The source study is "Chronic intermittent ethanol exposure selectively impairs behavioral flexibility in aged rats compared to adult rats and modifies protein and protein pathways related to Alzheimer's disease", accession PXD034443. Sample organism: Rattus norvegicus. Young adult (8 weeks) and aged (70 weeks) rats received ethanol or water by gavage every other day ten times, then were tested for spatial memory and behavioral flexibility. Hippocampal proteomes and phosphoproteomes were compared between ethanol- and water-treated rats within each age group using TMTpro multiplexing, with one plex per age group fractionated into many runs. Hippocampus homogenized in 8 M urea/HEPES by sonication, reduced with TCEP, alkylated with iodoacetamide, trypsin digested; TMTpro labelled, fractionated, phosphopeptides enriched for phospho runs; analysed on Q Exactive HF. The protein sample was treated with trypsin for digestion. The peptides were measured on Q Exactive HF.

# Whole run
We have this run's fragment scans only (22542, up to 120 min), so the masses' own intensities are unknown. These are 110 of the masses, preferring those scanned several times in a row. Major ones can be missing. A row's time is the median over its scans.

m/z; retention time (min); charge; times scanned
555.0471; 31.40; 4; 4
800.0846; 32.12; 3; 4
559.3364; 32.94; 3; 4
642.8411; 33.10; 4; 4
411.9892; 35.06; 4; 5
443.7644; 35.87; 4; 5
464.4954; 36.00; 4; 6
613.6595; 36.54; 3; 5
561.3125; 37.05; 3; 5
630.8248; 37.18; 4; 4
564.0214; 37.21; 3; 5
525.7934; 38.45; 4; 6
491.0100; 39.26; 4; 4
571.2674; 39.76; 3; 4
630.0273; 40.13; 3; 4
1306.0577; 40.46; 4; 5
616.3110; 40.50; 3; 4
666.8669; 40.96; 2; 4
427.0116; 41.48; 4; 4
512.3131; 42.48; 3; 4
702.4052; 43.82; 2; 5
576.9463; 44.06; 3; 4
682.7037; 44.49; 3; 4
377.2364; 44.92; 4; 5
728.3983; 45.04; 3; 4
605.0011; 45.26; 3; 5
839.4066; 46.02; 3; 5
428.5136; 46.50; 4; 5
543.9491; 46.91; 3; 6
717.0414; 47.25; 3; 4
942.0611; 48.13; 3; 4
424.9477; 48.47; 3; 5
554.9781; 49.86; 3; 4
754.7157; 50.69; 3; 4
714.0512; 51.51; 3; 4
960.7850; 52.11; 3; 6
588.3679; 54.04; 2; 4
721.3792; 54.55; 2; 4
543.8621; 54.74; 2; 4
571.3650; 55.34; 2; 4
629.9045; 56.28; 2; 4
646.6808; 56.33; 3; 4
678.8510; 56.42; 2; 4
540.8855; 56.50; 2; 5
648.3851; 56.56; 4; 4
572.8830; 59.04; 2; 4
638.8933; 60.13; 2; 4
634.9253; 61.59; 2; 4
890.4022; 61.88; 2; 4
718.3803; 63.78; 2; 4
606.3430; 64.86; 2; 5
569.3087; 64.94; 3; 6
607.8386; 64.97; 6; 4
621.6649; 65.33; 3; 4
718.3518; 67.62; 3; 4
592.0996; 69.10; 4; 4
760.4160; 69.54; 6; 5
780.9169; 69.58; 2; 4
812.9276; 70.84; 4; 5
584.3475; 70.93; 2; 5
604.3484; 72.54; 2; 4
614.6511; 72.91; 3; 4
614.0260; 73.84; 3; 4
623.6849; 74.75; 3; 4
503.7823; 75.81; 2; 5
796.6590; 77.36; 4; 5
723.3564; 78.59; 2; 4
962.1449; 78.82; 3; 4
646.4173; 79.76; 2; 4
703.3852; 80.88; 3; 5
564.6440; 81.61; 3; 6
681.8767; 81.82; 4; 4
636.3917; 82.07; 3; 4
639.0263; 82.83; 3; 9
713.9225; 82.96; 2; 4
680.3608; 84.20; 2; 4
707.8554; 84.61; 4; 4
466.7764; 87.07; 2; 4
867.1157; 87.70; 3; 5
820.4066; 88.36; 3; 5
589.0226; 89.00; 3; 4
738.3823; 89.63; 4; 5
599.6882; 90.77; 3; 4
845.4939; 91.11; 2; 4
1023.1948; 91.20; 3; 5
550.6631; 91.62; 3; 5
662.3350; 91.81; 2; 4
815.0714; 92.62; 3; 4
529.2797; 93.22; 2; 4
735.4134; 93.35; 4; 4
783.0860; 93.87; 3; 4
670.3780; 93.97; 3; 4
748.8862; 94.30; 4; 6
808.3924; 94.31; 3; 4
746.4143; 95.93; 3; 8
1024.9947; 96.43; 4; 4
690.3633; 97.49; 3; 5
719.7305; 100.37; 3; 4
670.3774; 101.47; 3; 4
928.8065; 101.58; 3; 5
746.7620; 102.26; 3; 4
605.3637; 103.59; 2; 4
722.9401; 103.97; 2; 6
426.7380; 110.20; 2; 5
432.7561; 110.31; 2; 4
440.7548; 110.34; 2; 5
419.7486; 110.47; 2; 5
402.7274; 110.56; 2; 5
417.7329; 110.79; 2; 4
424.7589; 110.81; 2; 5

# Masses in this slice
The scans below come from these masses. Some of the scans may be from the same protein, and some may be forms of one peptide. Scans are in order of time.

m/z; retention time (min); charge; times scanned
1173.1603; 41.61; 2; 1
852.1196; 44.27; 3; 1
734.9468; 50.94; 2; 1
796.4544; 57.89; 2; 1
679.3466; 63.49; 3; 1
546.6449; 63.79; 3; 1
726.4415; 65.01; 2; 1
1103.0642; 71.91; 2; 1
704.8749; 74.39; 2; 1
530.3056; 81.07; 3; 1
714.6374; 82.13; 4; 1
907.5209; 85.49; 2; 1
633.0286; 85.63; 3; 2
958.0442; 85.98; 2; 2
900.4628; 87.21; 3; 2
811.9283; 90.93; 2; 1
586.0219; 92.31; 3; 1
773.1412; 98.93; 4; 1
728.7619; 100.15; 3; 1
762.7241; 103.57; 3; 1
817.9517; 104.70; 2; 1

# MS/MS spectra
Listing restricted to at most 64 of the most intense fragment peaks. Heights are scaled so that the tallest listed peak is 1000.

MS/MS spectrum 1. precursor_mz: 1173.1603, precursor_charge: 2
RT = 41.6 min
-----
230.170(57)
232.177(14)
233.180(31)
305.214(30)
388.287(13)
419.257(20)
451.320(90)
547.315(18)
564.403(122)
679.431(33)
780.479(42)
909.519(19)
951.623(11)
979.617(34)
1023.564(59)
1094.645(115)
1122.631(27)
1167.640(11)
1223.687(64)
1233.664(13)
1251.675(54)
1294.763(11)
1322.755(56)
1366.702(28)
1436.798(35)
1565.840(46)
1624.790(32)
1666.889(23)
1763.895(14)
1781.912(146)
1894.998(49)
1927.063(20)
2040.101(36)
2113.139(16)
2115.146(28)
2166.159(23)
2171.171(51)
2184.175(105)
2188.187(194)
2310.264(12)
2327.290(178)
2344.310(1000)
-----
Sequence: [TMTpro]-NQK[TMTpro]DEVNETDLK[TMTpro]
Conf.: secure, 99%
Protein: Amino acid transporter heavy chain SLC3A2 (Slc3a2, Q794F9)
Explained peaks: y1 (451.320); y2 (564.403); y3 (679.431); y4 (780.479); y5 (909.519); y6 (1023.564); y7 (1122.631); y8 (1251.675); y9 (1366.702); y11 (1927.063); b1 (419.257); b2 (547.315); b3 (979.617); b4 (1094.645); b5 (1223.687); b6 (1322.755); b7 (1436.798); b8 (1565.840); b9 (1666.889); b10 (1781.912); b11 (1894.998); y8-H2O (1233.664); b10-H2O (1763.895); a3 (951.623); a6 (1294.763); cleaved tag (305.214)

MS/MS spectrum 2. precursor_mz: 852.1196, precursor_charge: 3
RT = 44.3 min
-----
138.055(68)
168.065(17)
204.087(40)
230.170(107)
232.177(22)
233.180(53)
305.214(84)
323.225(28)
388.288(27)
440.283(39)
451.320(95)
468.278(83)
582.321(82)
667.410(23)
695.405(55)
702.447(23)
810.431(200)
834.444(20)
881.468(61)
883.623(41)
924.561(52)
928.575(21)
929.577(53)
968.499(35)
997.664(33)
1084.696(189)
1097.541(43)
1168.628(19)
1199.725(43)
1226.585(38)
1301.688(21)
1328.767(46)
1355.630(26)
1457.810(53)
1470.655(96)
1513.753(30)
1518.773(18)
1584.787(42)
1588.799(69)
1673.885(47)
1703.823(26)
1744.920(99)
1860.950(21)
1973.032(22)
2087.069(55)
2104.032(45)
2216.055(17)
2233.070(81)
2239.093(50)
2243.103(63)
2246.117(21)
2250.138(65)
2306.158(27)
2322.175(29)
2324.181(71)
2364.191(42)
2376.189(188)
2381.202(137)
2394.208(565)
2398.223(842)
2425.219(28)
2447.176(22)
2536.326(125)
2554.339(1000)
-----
Sequence: [TMTpro]-YNLDASEEEDSNK[TMTpro]K[TMTpro]
Conf.: secure, 99%
Protein: Zinc finger Ran-binding domain-containing protein 2 (Zranb2, O35986)
Explained peaks: y1 (451.320); y2 (883.623); y3 (997.664); y4 (1084.696); y5 (1199.725); y6 (1328.767); y7 (1457.810); y9 (1673.885); y10 (1744.920); y12 (1973.032); y13 (2087.069); b1 (468.278); b2 (582.321); b3 (695.405); b4 (810.431); b5 (881.468); b6 (968.499); b7 (1097.541); b8 (1226.585); b9 (1355.630); b10 (1470.655); b13 (2104.032); a1 (440.283); a3 (667.410); prec (2554.339); cleaved tag (305.214)

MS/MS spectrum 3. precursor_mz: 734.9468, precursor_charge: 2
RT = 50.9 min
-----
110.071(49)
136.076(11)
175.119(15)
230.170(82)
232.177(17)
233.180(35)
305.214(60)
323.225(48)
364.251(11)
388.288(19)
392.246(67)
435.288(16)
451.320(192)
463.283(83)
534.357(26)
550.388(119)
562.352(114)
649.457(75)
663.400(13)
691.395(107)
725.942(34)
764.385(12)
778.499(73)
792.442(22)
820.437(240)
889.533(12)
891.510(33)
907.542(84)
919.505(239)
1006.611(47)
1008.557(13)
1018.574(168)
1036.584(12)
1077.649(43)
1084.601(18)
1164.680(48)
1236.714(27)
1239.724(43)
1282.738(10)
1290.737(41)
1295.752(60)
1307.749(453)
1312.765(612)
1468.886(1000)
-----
Sequence: [TMTpro]-SAVEEVVK[TMTpro]
Conf.: secure, 99%
Protein: E3 ubiquitin protein ligase (Rnf20, D3ZYQ9)
Explained peaks: y1 (451.320); y2 (550.388); y3 (649.457); y4 (778.499); y5 (907.542); y6 (1006.611); y7 (1077.649); b1 (392.246); b2 (463.283); b3 (562.352); b4 (691.395); b5 (820.437); b6 (919.505); b7 (1018.574); y5-H2O (889.533); a1 (364.251); a2 (435.288); a3 (534.357); a4 (663.400); a5 (792.442); a6 (891.510); prec-H2O^2 (725.942); prec (1468.886); cleaved tag (305.214)

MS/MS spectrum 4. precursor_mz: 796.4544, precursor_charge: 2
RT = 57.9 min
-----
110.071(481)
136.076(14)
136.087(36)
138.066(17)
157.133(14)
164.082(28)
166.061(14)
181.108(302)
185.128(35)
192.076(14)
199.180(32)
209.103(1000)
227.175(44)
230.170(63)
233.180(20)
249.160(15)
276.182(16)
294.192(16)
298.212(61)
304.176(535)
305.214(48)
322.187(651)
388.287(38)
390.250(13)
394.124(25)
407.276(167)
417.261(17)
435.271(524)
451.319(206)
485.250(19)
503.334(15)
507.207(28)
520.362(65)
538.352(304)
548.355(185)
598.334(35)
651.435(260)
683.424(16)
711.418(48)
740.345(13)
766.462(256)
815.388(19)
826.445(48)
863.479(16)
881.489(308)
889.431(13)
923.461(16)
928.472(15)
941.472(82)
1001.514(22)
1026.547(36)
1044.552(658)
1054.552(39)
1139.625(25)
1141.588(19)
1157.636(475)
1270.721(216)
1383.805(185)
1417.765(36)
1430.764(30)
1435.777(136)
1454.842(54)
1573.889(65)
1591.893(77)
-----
Sequence: HALIIYDDLSK[TMTpro]
Conf.: secure, 99%
Protein: ATP synthase F(1) complex subunit alpha, mitochondrial (Atp5f1a, P15999)
Explained peaks: y1 (451.319); y2 (538.352); y3 (651.435); y4 (766.462); y5 (881.489); y6 (1044.552); y7 (1157.636); y8 (1270.721); y9 (1383.805); y10 (1454.842); b2 (209.103); b3 (322.187); b4 (435.271); b5 (548.355); b6 (711.418); b7 (826.445); b8 (941.472); b9 (1054.552); b10 (1141.588); y5-H2O (863.479); y6-H2O (1026.547); y7-H2O (1139.625); b3-H2O (304.176); b4-H2O (417.261); b8-H2O (923.461); a2 (181.108); a3 (294.192); a4 (407.276); a5 (520.362); a6 (683.424); prec (1591.893); int AL-CO (157.133); int AL (185.128); int LI-CO (199.180); int LI (227.175); int ALI (298.212); int YDD (394.124); int IYDD (507.207); imm(H) (110.071); imm(Y) (136.076); cleaved tag (305.214)

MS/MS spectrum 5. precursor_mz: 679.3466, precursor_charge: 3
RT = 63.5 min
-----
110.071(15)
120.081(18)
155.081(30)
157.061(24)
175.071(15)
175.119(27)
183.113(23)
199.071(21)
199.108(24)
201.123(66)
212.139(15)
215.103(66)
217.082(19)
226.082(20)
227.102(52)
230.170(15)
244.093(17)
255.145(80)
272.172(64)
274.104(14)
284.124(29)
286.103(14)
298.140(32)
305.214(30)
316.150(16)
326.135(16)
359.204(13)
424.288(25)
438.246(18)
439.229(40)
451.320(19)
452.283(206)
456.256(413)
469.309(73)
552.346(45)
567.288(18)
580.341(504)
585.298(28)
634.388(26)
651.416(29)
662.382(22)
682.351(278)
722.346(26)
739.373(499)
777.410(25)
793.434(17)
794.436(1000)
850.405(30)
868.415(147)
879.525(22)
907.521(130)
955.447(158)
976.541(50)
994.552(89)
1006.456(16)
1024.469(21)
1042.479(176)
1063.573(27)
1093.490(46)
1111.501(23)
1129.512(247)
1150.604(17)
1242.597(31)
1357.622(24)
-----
Sequence: [TMTpro]-FQVDISSSEGPEPSPR
Conf.: secure, 99%
Protein: Serine/threonine-protein kinase BRSK1 (Brsk1, B2DD29)
Explained peaks: y1 (175.119); y2 (272.172); y3 (359.204); y4 (456.256); y5 (585.298); y6 (682.351); y7 (739.373); y8 (868.415); y9 (955.447); y10 (1042.479); y11 (1129.512); y12 (1242.597); y13 (1357.622); b1 (452.283); b2 (580.341); b4 (794.436); b5 (907.521); b6 (994.552); y2-NH3 (255.145); y4-H2O (438.246); y4-NH3 (439.229); y5-H2O (567.288); y7-NH3 (722.346); y8-H2O (850.405); y10-H2O (1024.469); y11-H2O (1111.501); b3-NH3 (662.382); b4-NH3 (777.410); b6-H2O (976.541); b7-H2O (1063.573); b8-H2O (1150.604); a1 (424.288); a2 (552.346); a3 (651.416); a5 (879.525); int GP (155.081); int SS-H2O (157.061); int SS (175.071); int IS-H2O (183.113); int SE-H2O (199.071); int PE-CO (199.108); int IS (201.123); int VD (215.103); int SE (217.082); int PE (227.102); int SEG (274.104); int EGP (284.124); int DIS-H2O (298.140); int DIS (316.150); imm(F) (120.081); cleaved tag (305.214)

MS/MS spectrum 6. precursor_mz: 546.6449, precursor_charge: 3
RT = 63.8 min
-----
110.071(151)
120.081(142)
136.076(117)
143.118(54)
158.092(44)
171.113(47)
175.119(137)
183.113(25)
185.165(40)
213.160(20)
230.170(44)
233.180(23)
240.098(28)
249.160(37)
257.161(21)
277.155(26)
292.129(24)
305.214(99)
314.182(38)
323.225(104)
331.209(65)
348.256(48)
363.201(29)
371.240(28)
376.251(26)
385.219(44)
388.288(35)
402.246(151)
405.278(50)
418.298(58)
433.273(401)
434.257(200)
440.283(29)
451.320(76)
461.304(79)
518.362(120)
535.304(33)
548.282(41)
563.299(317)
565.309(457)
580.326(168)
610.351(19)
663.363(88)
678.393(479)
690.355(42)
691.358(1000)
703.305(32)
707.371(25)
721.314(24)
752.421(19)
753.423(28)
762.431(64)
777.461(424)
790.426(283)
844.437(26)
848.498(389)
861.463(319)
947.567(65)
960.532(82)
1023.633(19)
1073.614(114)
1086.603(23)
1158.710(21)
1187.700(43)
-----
Sequence: [TMTpro]-EEQVAVIYAGVR
Conf.: secure, 99%
Protein: ATP synthase F(1) complex subunit alpha, mitochondrial (Atp5f1a, P15999)
Explained peaks: y1 (175.119); y3 (331.209); y4 (402.246); y5 (565.309); y6 (678.393); y7 (777.461); y8 (848.498); y9 (947.567); b1 (434.257); b2 (563.299); b3 (691.358); b4 (790.426); b5 (861.463); b6 (960.532); b7 (1073.614); y1-NH3 (158.092); y2-NH3 (257.161); y3-NH3 (314.182); y4-NH3 (385.219); y5-NH3 (548.282); b5-NH3 (844.437); a2 (535.304); a3 (663.363); a4 (762.431); int VA-CO (143.118); int VA (171.113); int VI-CO (185.165); int VI (213.160); int IY-CO (249.160); int IY (277.155); int YAG (292.129); imm(Y) (136.076); cleaved tag (305.214)

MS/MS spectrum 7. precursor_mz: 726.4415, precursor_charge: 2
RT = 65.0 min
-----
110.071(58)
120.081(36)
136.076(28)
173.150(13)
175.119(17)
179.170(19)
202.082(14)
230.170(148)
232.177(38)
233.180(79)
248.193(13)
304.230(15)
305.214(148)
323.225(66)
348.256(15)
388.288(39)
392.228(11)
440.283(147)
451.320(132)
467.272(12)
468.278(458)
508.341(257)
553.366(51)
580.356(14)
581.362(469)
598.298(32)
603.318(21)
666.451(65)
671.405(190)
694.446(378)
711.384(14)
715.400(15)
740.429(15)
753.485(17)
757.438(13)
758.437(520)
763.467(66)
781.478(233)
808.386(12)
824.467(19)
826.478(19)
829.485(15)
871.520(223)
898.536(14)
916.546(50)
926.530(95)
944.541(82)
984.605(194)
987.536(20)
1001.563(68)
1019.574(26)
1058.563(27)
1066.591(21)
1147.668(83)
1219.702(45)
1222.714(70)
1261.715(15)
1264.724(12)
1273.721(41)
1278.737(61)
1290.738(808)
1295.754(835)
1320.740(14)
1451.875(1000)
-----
Sequence: [TMTpro]-YLISYGK[TMTpro]
Conf.: secure, 99%
Protein: Phosphoinositide phospholipase C (Plcl2, F1M324)
Explained peaks: y1 (451.320); y2 (508.341); y3 (671.405); y4 (758.437); y5 (871.520); y6 (984.605); b1 (468.278); b2 (581.362); b3 (694.446); b4 (781.478); b5 (944.541); b6 (1001.563); y4-H2O (740.429); b4-H2O (763.467); b5-H2O (926.530); a1 (440.283); a2 (553.366); a3 (666.451); a4 (753.485); a5 (916.546); prec (1451.875); imm(Y) (136.076); cleaved tag (305.214)

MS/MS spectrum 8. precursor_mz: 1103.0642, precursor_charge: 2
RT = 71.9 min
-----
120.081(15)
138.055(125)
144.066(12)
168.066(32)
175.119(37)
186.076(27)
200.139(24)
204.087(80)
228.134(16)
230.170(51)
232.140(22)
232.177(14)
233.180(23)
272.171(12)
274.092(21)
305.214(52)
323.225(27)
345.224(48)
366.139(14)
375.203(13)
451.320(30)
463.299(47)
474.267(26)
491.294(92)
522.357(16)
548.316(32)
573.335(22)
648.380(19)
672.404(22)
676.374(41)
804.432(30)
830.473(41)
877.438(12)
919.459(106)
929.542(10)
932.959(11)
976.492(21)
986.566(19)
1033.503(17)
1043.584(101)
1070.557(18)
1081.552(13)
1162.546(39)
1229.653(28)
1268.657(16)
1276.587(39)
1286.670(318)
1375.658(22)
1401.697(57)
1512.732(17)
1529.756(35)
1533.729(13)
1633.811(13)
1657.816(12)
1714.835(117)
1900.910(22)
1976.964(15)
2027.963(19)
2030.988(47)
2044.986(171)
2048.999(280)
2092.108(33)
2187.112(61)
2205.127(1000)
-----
Sequence: [TMTpro]-WGQQDGGEGGVGTVVELGR
Conf.: secure, 99%
Protein: E3 ubiquitin-protein ligase MIB2 (Mib2, Q68LP1)
Explained peaks: y1 (175.119); y2 (232.140); y3 (345.224); y4 (474.267); y5 (573.335); y6 (672.404); y8 (830.473); y9 (929.542); y10 (986.566); y11 (1043.584); y13 (1229.653); y14 (1286.670); y15 (1401.697); y16 (1529.756); y17 (1657.816); y18 (1714.835); b1 (491.294); b2 (548.316); b3 (676.374); b4 (804.432); b5 (919.459); b7 (1033.503); b8 (1162.546); b10 (1276.587); b11 (1375.658); b13 (1533.729); y14-H2O (1268.657); y16-NH3 (1512.732); a1 (463.299); a3 (648.380); prec (2205.127); cleaved tag (305.214)

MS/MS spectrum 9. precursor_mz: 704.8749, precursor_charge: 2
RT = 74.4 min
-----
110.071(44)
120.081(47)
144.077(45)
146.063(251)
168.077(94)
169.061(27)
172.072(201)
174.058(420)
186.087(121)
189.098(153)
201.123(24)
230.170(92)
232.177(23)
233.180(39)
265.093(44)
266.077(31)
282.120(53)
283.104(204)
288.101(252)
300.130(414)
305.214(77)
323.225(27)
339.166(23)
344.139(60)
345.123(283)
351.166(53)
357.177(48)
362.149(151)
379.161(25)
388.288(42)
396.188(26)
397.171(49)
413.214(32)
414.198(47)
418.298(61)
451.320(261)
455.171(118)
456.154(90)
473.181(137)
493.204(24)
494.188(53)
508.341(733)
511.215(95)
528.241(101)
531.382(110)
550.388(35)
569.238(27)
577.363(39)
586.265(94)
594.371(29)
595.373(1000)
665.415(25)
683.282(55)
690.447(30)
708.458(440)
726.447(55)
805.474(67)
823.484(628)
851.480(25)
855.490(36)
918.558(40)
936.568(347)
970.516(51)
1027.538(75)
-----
Sequence: [Acetyl]-MNGQLDLSGK[TMTpro]
Conf.: secure, 99%
Protein: RCG52996, isoform CRA_a (Tfg, Q6AYR1)
Explained peaks: y1 (451.320); y2 (508.341); y3 (595.373); y4 (708.458); y5 (823.484); y6 (936.568); b1 (174.058); b2 (288.101); b3 (345.123); b4 (473.181); b5 (586.265); y3-H2O (577.363); y4-H2O (690.447); y5-H2O (805.474); y6-H2O (918.558); b4-H2O (455.171); b4-NH3 (456.154); b5-NH3 (569.238); b6-H2O (683.282); a1 (146.063); int NG-CO (144.077); int NG (172.072); int GQ (186.087); int LS (201.123); int NGQ (300.130); int QLD (357.177); int NGQL (413.214); int GQLD (414.198); cleaved tag (305.214)

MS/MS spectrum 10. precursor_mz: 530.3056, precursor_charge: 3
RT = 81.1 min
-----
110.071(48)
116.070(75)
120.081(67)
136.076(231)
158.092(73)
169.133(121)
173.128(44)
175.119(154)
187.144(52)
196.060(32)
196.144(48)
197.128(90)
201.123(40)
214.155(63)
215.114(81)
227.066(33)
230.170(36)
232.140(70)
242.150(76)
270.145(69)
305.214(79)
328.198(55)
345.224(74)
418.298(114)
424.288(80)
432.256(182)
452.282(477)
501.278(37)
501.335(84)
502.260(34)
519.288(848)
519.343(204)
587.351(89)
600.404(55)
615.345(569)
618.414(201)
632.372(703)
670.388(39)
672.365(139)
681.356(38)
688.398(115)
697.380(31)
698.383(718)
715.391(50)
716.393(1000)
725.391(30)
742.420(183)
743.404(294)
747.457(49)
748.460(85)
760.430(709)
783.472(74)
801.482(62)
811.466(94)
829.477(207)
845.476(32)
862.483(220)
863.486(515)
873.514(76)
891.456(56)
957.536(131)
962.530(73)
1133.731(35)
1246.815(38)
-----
Sequence: [TMTpro]-FYTIQISSLGR
Conf.: secure, 99%
Protein: Alpha-galactosidase (Gla, A0ABK0LNX9)
Explained peaks: y1 (175.119); y2 (232.140); y3 (345.224); y4 (432.256); y5 (519.288); y6 (632.372); y7 (760.430); y8 (873.514); b1 (452.282); b2 (615.345); b3 (716.393); b4 (829.477); b5 (957.536); y1-NH3 (158.092); y2-NH3 (215.114); y3-NH3 (328.198); y5-H2O (501.278); y5-NH3 (502.260); y7-H2O (742.420); y7-NH3 (743.404); b3-H2O (698.383); b4-H2O (811.466); a1 (424.288); a2 (587.351); a3 (688.398); a4 (801.482); int IS-CO (173.128); int IS (201.123); int IQ-CO (214.155); int IQ (242.150); imm(F) (120.081); imm(Y) (136.076); cleaved tag (305.214)

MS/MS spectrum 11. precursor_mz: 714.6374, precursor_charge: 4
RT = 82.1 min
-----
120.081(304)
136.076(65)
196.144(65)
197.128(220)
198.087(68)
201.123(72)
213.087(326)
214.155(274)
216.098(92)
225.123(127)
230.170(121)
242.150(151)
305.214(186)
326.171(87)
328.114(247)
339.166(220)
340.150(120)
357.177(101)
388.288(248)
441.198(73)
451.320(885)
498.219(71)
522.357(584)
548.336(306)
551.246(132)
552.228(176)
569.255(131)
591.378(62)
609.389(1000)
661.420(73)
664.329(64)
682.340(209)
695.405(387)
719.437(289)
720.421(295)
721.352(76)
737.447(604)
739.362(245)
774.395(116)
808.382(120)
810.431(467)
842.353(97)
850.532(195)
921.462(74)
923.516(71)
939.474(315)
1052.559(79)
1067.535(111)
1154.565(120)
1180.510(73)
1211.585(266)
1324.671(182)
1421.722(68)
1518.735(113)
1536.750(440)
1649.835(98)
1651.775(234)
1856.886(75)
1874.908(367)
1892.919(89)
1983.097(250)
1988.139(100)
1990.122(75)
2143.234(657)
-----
Sequence: QIDPDLGSQEDFK[TMTpro]DLLQSAK[TMTpro]
Conf.: secure, 99%
Protein: Amino acid transporter heavy chain SLC3A2 (Slc3a2, Q794F9)
Explained peaks: y1 (451.320); y2 (522.357); y3 (609.389); y4 (737.447); y5 (850.532); b2 (242.150); b3 (357.177); b5 (569.255); b6 (682.340); b7 (739.362); b14 (1892.919); y3-H2O (591.378); y4-H2O (719.437); y4-NH3 (720.421); b2-NH3 (225.123); b3-H2O (339.166); b3-NH3 (340.150); b5-H2O (551.246); b5-NH3 (552.228); b6-H2O (664.329); b7-H2O (721.352); b8-H2O (808.382); b11-H2O (1180.510); b14-H2O (1874.908); a2 (214.155); int SQ-H2O (198.087); int DP (213.087); int SQ (216.098); int IDP (326.171); int DPD (328.114); int IDPD (441.198); int K[TMTpro]D (548.336); int K[TMTpro]DL (661.420); int DFK[TMTpro] (695.405); int DFK[TMTpro]D (810.431); imm(F) (120.081); cleaved tag (305.214)

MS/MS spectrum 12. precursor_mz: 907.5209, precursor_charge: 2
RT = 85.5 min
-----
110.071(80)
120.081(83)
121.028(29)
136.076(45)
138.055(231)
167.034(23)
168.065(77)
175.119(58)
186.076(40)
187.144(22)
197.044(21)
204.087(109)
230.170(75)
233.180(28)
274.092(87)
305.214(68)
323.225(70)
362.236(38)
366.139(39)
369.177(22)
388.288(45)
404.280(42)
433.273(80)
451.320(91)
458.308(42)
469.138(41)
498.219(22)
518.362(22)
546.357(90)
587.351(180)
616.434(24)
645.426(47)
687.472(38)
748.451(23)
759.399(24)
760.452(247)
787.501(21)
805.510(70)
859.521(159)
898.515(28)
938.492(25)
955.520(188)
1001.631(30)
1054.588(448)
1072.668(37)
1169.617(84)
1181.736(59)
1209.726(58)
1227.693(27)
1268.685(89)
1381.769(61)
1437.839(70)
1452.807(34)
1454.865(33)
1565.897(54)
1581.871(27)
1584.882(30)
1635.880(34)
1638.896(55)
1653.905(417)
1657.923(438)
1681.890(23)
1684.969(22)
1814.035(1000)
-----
Sequence: [TMTpro]-GAIVDVPVGDELLGR
Conf.: secure, 99%
Protein: ATP synthase F(1) complex subunit alpha, mitochondrial (Atp5f1a, P15999)
Explained peaks: y1 (175.119); y4 (458.308); y5 (587.351); y7 (759.399); y9 (955.520); y10 (1054.588); y11 (1169.617); y12 (1268.685); y13 (1381.769); y14 (1452.807); b1 (362.236); b2 (433.273); b3 (546.357); b4 (645.426); b5 (760.452); b6 (859.521); b10 (1227.693); y9-NH3 (938.492); a3 (518.362); prec-H2O^2 (898.515); prec (1814.035); int PVGD (369.177); int PVGDE (498.219); cleaved tag (305.214)

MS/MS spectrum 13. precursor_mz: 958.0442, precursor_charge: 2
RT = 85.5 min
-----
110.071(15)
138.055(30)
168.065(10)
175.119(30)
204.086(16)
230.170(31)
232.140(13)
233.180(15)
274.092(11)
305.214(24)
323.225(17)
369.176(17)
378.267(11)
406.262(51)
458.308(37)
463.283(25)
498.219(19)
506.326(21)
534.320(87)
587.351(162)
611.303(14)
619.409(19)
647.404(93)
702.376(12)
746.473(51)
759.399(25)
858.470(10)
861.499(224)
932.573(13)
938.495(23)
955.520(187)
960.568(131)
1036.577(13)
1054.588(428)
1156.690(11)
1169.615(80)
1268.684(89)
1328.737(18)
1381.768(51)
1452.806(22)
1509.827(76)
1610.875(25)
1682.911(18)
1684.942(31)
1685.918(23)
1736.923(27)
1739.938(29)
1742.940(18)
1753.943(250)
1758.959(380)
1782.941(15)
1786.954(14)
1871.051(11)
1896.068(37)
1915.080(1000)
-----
Against scan 12, the neutral mass is about 101.05 Da heavier. Recurring here: scan 12's y5, y7, y9, y10, y11, y12, y13 and y14. Moved by the same mass: scan 12's b1 to 463.283 (b2 here), b2 to 534.320 (b3 here), b3 to 647.404 (b4 here), b4 to 746.473 (b5 here), b5 to 861.499 (b6 here).
Sequence: [TMTpro]-TGAIVDVPVGDELLGR
Conf.: secure, 99%
Protein: ATP synthase F(1) complex subunit alpha, mitochondrial (Atp5f1a, P15999)
Explained peaks: y1 (175.119); y2 (232.140); y4 (458.308); y5 (587.351); y6 (702.376); y7 (759.399); y8 (858.470); y9 (955.520); y10 (1054.588); y11 (1169.615); y12 (1268.684); y13 (1381.768); y14 (1452.806); y15 (1509.827); b1 (406.262); b2 (463.283); b3 (534.320); b4 (647.404); b5 (746.473); b6 (861.499); b7 (960.568); b9 (1156.690); b11 (1328.737); y9-NH3 (938.495); y10-H2O (1036.577); a1 (378.267); a3 (506.326); a4 (619.409); a7 (932.573); prec (1915.080); int PVGD (369.176); int PVGDE (498.219); int PVGDEL (611.303); cleaved tag (305.214)

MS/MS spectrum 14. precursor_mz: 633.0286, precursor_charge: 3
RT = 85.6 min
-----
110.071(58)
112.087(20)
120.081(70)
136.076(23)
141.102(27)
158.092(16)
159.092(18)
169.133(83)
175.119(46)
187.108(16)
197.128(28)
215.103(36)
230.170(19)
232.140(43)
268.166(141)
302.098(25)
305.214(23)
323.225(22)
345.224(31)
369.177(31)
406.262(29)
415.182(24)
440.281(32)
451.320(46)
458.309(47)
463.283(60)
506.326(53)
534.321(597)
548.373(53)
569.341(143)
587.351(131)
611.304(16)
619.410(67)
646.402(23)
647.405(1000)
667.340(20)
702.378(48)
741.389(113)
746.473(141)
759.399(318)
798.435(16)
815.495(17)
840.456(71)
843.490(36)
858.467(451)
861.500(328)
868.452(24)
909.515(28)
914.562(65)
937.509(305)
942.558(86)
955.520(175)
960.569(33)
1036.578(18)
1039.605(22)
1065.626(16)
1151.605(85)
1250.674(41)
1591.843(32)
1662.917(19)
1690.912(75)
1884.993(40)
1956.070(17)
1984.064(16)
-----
Sequence: none found

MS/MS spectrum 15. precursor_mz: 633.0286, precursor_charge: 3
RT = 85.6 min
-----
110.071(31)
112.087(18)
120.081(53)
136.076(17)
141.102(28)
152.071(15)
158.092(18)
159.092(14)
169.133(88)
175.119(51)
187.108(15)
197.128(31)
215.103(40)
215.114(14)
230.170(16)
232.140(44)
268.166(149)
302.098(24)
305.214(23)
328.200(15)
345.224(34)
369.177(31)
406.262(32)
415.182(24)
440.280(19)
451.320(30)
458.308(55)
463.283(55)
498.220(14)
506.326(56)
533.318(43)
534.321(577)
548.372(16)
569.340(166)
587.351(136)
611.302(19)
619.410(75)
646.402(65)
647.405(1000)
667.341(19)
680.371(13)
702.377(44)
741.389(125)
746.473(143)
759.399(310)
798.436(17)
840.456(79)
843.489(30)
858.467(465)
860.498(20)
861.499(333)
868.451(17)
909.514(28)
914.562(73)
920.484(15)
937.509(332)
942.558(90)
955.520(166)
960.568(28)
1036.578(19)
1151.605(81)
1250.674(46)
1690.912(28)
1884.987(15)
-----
Sequence: none found

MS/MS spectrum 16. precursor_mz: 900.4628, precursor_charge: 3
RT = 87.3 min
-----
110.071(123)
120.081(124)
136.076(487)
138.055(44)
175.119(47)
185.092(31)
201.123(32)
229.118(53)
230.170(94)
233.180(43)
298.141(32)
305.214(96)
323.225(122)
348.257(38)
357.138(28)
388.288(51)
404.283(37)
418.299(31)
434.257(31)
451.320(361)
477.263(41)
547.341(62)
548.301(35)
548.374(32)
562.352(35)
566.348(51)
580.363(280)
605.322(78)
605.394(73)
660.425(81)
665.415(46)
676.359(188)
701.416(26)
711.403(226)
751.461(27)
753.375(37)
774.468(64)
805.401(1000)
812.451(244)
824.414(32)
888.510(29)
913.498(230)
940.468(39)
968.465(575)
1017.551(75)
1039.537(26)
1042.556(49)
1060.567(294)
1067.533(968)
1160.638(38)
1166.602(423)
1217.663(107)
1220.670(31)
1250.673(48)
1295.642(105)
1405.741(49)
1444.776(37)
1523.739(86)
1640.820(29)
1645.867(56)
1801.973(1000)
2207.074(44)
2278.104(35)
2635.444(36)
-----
Sequence: [TMTpro]-GDAGAEYVVESTGVFTTMEK[TMTpro]
Conf.: secure, 99%
Protein: Glyceraldehyde-3-phosphate dehydrogenase (Gapdh, P04797)
Explained peaks: y1 (451.320); y2 (580.363); y3 (711.403); y4 (812.451); y5 (913.498); y6 (1060.567); b2 (477.263); b3 (548.301); b4 (605.322); b5 (676.359); b6 (805.401); b7 (968.465); b8 (1067.533); b9 (1166.602); b10 (1295.642); y2-H2O (562.352); y6-H2O (1042.556); a7 (940.468); a8 (1039.537); int VE-CO (201.123); int VE (229.118); imm(F) (120.081); imm(Y) (136.076); cleaved tag (305.214)

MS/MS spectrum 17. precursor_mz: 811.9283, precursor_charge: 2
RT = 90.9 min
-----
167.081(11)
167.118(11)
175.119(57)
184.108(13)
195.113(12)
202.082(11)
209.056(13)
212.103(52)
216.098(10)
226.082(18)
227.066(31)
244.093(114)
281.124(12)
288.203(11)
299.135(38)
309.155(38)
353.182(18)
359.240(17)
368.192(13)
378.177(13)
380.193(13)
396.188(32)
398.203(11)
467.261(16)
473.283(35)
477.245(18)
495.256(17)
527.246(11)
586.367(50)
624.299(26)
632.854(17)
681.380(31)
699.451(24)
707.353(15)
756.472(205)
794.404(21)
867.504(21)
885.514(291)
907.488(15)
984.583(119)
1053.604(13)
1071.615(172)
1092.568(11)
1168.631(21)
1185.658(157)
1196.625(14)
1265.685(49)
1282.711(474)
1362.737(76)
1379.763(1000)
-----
Sequence: unassigned

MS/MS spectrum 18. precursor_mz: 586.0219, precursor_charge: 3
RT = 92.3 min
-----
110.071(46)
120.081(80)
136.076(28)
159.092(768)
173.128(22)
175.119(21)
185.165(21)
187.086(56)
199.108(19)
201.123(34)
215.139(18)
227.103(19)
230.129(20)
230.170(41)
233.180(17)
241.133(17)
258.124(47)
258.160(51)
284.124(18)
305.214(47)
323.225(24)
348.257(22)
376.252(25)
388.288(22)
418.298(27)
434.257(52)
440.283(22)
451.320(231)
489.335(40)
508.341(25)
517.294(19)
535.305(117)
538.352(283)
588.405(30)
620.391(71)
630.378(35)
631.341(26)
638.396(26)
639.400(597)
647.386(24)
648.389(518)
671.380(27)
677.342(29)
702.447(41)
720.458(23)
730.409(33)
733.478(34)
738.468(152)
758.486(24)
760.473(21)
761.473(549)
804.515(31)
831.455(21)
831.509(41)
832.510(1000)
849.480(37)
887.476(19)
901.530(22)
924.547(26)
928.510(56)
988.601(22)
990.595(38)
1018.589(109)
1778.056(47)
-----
Sequence: [TMTpro]-ETLLAWVTSK[TMTpro]
Conf.: secure, 99%
Protein: Vacuolar fusion protein MON1 homolog (Mon1b, A0A8I6G3S1)
Explained peaks: y1 (451.320); y2 (538.352); y3 (639.400); y4 (738.468); y5 (924.547); b1 (434.257); b2 (535.305); b3 (648.389); b4 (761.473); b5 (832.510); b6 (1018.589); y4-H2O (720.458); b2-H2O (517.294); b3-H2O (630.378); a3 (620.391); a4 (733.478); a5 (804.515); a6 (990.595); int VT-CO (173.128); int VT (201.123); int TL (215.139); int AW-CO (230.129); int AW (258.124); imm(W) (159.092); cleaved tag (305.214)

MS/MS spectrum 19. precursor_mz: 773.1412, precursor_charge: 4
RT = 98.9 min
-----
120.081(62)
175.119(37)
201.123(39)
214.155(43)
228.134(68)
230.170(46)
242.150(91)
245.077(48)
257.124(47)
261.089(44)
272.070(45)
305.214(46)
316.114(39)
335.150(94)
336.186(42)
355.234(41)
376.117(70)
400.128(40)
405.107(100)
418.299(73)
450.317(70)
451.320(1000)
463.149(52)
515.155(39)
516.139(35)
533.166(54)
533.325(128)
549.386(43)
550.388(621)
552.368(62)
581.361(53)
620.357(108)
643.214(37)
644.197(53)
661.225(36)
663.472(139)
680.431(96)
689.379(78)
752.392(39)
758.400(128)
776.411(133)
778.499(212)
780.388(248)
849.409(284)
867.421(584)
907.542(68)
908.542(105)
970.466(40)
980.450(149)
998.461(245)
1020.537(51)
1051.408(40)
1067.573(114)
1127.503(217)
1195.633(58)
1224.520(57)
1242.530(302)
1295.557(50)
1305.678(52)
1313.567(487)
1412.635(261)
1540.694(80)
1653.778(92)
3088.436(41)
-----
Sequence: [TMTpro]-LDSC[Carbamidomethyl]SMEDAVQILQQC[Carbamidomethyl]EDLVK[TMTpro]
Conf.: secure, 99%
Protein: Glutamate receptor-interacting protein 1 (Grip1, P97879)
Explained peaks: y1 (451.320); y2 (550.388); y3 (663.472); y4 (778.499); y5 (907.542); y6 (1067.573); y7 (1195.633); b1 (418.299); b2 (533.325); b3 (620.357); b4 (780.388); b5 (867.421); b6 (998.461); b7 (1127.503); b8 (1242.530); b9 (1313.567); b10 (1412.635); b11 (1540.694); b12 (1653.778); y8-H2O (1305.678); b5-H2O (849.409); b6-H2O (980.450); b8-H2O (1224.520); b9-H2O (1295.557); a4 (752.392); a6 (970.466); int QI-CO (214.155); int VQ (228.134); int QI (242.150); int ED (245.077); int QQ (257.124); int ME (261.089); int EDA (316.114); int QIL (355.234); int MED (376.117); int C[Carbamidomethyl]ED (405.107); int SMED (463.149); int QC[Carbamidomethyl]ED (533.166); cleaved tag (305.214)

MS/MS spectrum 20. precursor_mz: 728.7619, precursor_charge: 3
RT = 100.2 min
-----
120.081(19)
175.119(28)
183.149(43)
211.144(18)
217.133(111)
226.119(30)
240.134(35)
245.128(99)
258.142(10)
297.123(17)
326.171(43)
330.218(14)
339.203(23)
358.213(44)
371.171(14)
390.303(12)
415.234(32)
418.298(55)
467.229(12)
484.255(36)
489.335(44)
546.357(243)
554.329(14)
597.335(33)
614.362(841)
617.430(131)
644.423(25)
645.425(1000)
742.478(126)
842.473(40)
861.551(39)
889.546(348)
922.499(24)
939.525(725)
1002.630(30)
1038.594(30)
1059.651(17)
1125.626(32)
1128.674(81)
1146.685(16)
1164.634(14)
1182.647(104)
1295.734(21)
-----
Sequence: [TMTpro]-LAGVPFLGSVPLDPQLTR
Conf.: secure, 99%
Protein: Cytosolic Fe-S cluster assembly factor NUBP2 (Nubp2, Q68FS1)
Explained peaks: y1 (175.119); y5 (614.362); y7 (842.473); y8 (939.525); y9 (1038.594); y10 (1125.626); y11 (1182.647); y12 (1295.734); b1 (418.298); b2 (489.335); b3 (546.357); b4 (645.425); b5 (742.478); b6 (889.546); b7 (1002.630); b8 (1059.651); b9 (1146.685); y5-NH3 (597.335); y8-NH3 (922.499); y11-H2O (1164.634); b9-H2O (1128.674); a1 (390.303); a4 (617.430); a6 (861.551); int PL-CO (183.149); int PL (211.144); int PF-CO (217.133); int PQ (226.119); int LGS-H2O (240.134); int PF (245.128); int LGS (258.142); int PLD (326.171); int PQL (339.203); int PFL (358.213); int PFLG (415.234); imm(F) (120.081)

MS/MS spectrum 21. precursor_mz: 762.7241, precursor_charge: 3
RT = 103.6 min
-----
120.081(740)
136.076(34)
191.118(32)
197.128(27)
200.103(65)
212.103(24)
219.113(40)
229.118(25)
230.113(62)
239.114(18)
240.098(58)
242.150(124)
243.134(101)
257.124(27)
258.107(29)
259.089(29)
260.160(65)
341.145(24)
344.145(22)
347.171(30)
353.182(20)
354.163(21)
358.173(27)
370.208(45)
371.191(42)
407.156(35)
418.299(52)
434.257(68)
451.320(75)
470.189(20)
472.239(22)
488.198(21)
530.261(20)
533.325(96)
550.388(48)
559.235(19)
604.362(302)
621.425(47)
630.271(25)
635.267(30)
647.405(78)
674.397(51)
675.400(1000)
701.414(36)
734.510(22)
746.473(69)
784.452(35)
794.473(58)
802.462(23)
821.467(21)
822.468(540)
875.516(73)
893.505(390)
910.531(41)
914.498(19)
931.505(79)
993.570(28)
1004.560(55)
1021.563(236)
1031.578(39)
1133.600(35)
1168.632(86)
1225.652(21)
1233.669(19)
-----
Sequence: [TMTpro]-EVAAFAQFGSDLDAATQQL
Conf.: secure, 99%
Protein: ATP synthase F(1) complex subunit alpha, mitochondrial (Atp5f1a, P15999)
Explained peaks: y2 (260.160); b1 (434.257); b2 (533.325); b3 (604.362); b4 (675.400); b5 (822.468); b6 (893.505); b7 (1021.563); b8 (1168.632); b9 (1225.652); y2-H2O (242.150); y2-NH3 (243.134); y3-H2O (370.208); y3-NH3 (371.191); y4-NH3 (472.239); a4 (647.405); a5 (794.473); a7 (993.570); int AF-CO (191.118); int AQ (200.103); int TQ-H2O (212.103); int AF (219.113); int DL (229.118); int TQ (230.113); int QQ (257.124); int DAA (258.107); int DLD (344.145); int FAQ (347.171); int TQQ (358.173); int FGSD (407.156); imm(F) (120.081)

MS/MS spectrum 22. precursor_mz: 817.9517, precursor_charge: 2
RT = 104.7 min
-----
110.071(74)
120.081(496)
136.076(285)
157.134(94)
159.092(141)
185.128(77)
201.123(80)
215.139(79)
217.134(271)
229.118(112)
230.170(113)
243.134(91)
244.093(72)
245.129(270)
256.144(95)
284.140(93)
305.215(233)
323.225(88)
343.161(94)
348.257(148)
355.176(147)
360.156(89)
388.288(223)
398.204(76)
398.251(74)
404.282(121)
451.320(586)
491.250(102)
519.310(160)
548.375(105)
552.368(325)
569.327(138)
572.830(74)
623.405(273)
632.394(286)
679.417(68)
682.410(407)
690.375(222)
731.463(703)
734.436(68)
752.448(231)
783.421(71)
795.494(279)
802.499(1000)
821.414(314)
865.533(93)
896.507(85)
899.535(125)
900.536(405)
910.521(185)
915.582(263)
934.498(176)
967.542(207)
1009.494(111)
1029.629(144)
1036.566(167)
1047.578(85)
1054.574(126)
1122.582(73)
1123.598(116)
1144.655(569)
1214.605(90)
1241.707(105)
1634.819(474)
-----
Sequence: [TMTpro]-VDIVAINDPFID
Conf.: secure, 99%
Protein: Glyceraldehyde-3-phosphate dehydrogenase (Gapdh, P04797)
Explained peaks: y4 (491.250); b1 (404.282); b2 (519.310); b3 (632.394); b4 (731.463); b5 (802.499); b6 (915.582); b7 (1029.629); b8 (1144.655); b9 (1241.707); y2-H2O (229.118); y11-NH3 (1214.605); int IND (343.161); int DPF (360.156); imm(F) (120.081); cleaved tag (305.215)

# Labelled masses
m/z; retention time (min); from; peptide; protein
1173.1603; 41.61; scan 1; [TMTpro]-NQK[TMTpro]DEVNETDLK[TMTpro]; Slc3a2
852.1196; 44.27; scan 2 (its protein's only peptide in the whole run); [TMTpro]-YNLDASEEEDSNK[TMTpro]K[TMTpro]; Zranb2 (rests on one peptide)
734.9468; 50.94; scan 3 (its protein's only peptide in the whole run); [TMTpro]-SAVEEVVK[TMTpro]; Rnf20 (rests on one peptide)
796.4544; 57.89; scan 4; HALIIYDDLSK[TMTpro]; Atp5f1a
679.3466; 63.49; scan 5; [TMTpro]-FQVDISSSEGPEPSPR; Brsk1
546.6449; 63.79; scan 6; [TMTpro]-EEQVAVIYAGVR; Atp5f1a
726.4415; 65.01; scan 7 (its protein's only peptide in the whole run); [TMTpro]-YLISYGK[TMTpro]; Plcl2 (rests on one peptide)
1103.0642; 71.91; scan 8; [TMTpro]-WGQQDGGEGGVGTVVELGR; Mib2
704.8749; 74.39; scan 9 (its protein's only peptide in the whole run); [Acetyl]-MNGQLDLSGK[TMTpro]; Tfg (rests on one peptide)
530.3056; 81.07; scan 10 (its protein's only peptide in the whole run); [TMTpro]-FYTIQISSLGR; Gla (rests on one peptide)
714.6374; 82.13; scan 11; QIDPDLGSQEDFK[TMTpro]DLLQSAK[TMTpro]; Slc3a2
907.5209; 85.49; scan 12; [TMTpro]-GAIVDVPVGDELLGR; Atp5f1a
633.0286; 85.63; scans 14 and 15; unassigned; -
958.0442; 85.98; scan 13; [TMTpro]-TGAIVDVPVGDELLGR; Atp5f1a
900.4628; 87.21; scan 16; [TMTpro]-GDAGAEYVVESTGVFTTMEK[TMTpro]; Gapdh
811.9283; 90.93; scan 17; unassigned; -
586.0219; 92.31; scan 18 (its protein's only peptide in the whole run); [TMTpro]-ETLLAWVTSK[TMTpro]; Mon1b (rests on one peptide)
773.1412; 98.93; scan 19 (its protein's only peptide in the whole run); [TMTpro]-LDSC[Carbamidomethyl]SMEDAVQILQQC[Carbamidomethyl]EDLVK[TMTpro]; Grip1 (rests on one peptide)
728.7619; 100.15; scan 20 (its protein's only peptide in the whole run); [TMTpro]-LAGVPFLGSVPLDPQLTR; Nubp2 (rests on one peptide)
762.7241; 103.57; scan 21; [TMTpro]-EVAAFAQFGSDLDAATQQL; Atp5f1a
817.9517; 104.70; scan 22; [TMTpro]-VDIVAINDPFID; Gapdh

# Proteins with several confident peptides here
- Scans 1 and 11: 2 peptides of Amino acid transporter heavy chain SLC3A2 (Slc3a2, Q794F9). These scans cover residues 160-191 of its 527 residues.
- Scans 4, 6, 12, 13 and 21: 5 peptides of ATP synthase F(1) complex subunit alpha, mitochondrial (Atp5f1a, P15999). These scans cover residues 134-149, 306-316, 442-460 and 482-493 of its 553 residues.
- Scans 16 and 22: 2 peptides of Glyceraldehyde-3-phosphate dehydrogenase (Gapdh, P04797). These scans cover residues 26-37 and 86-105 of its 333 residues.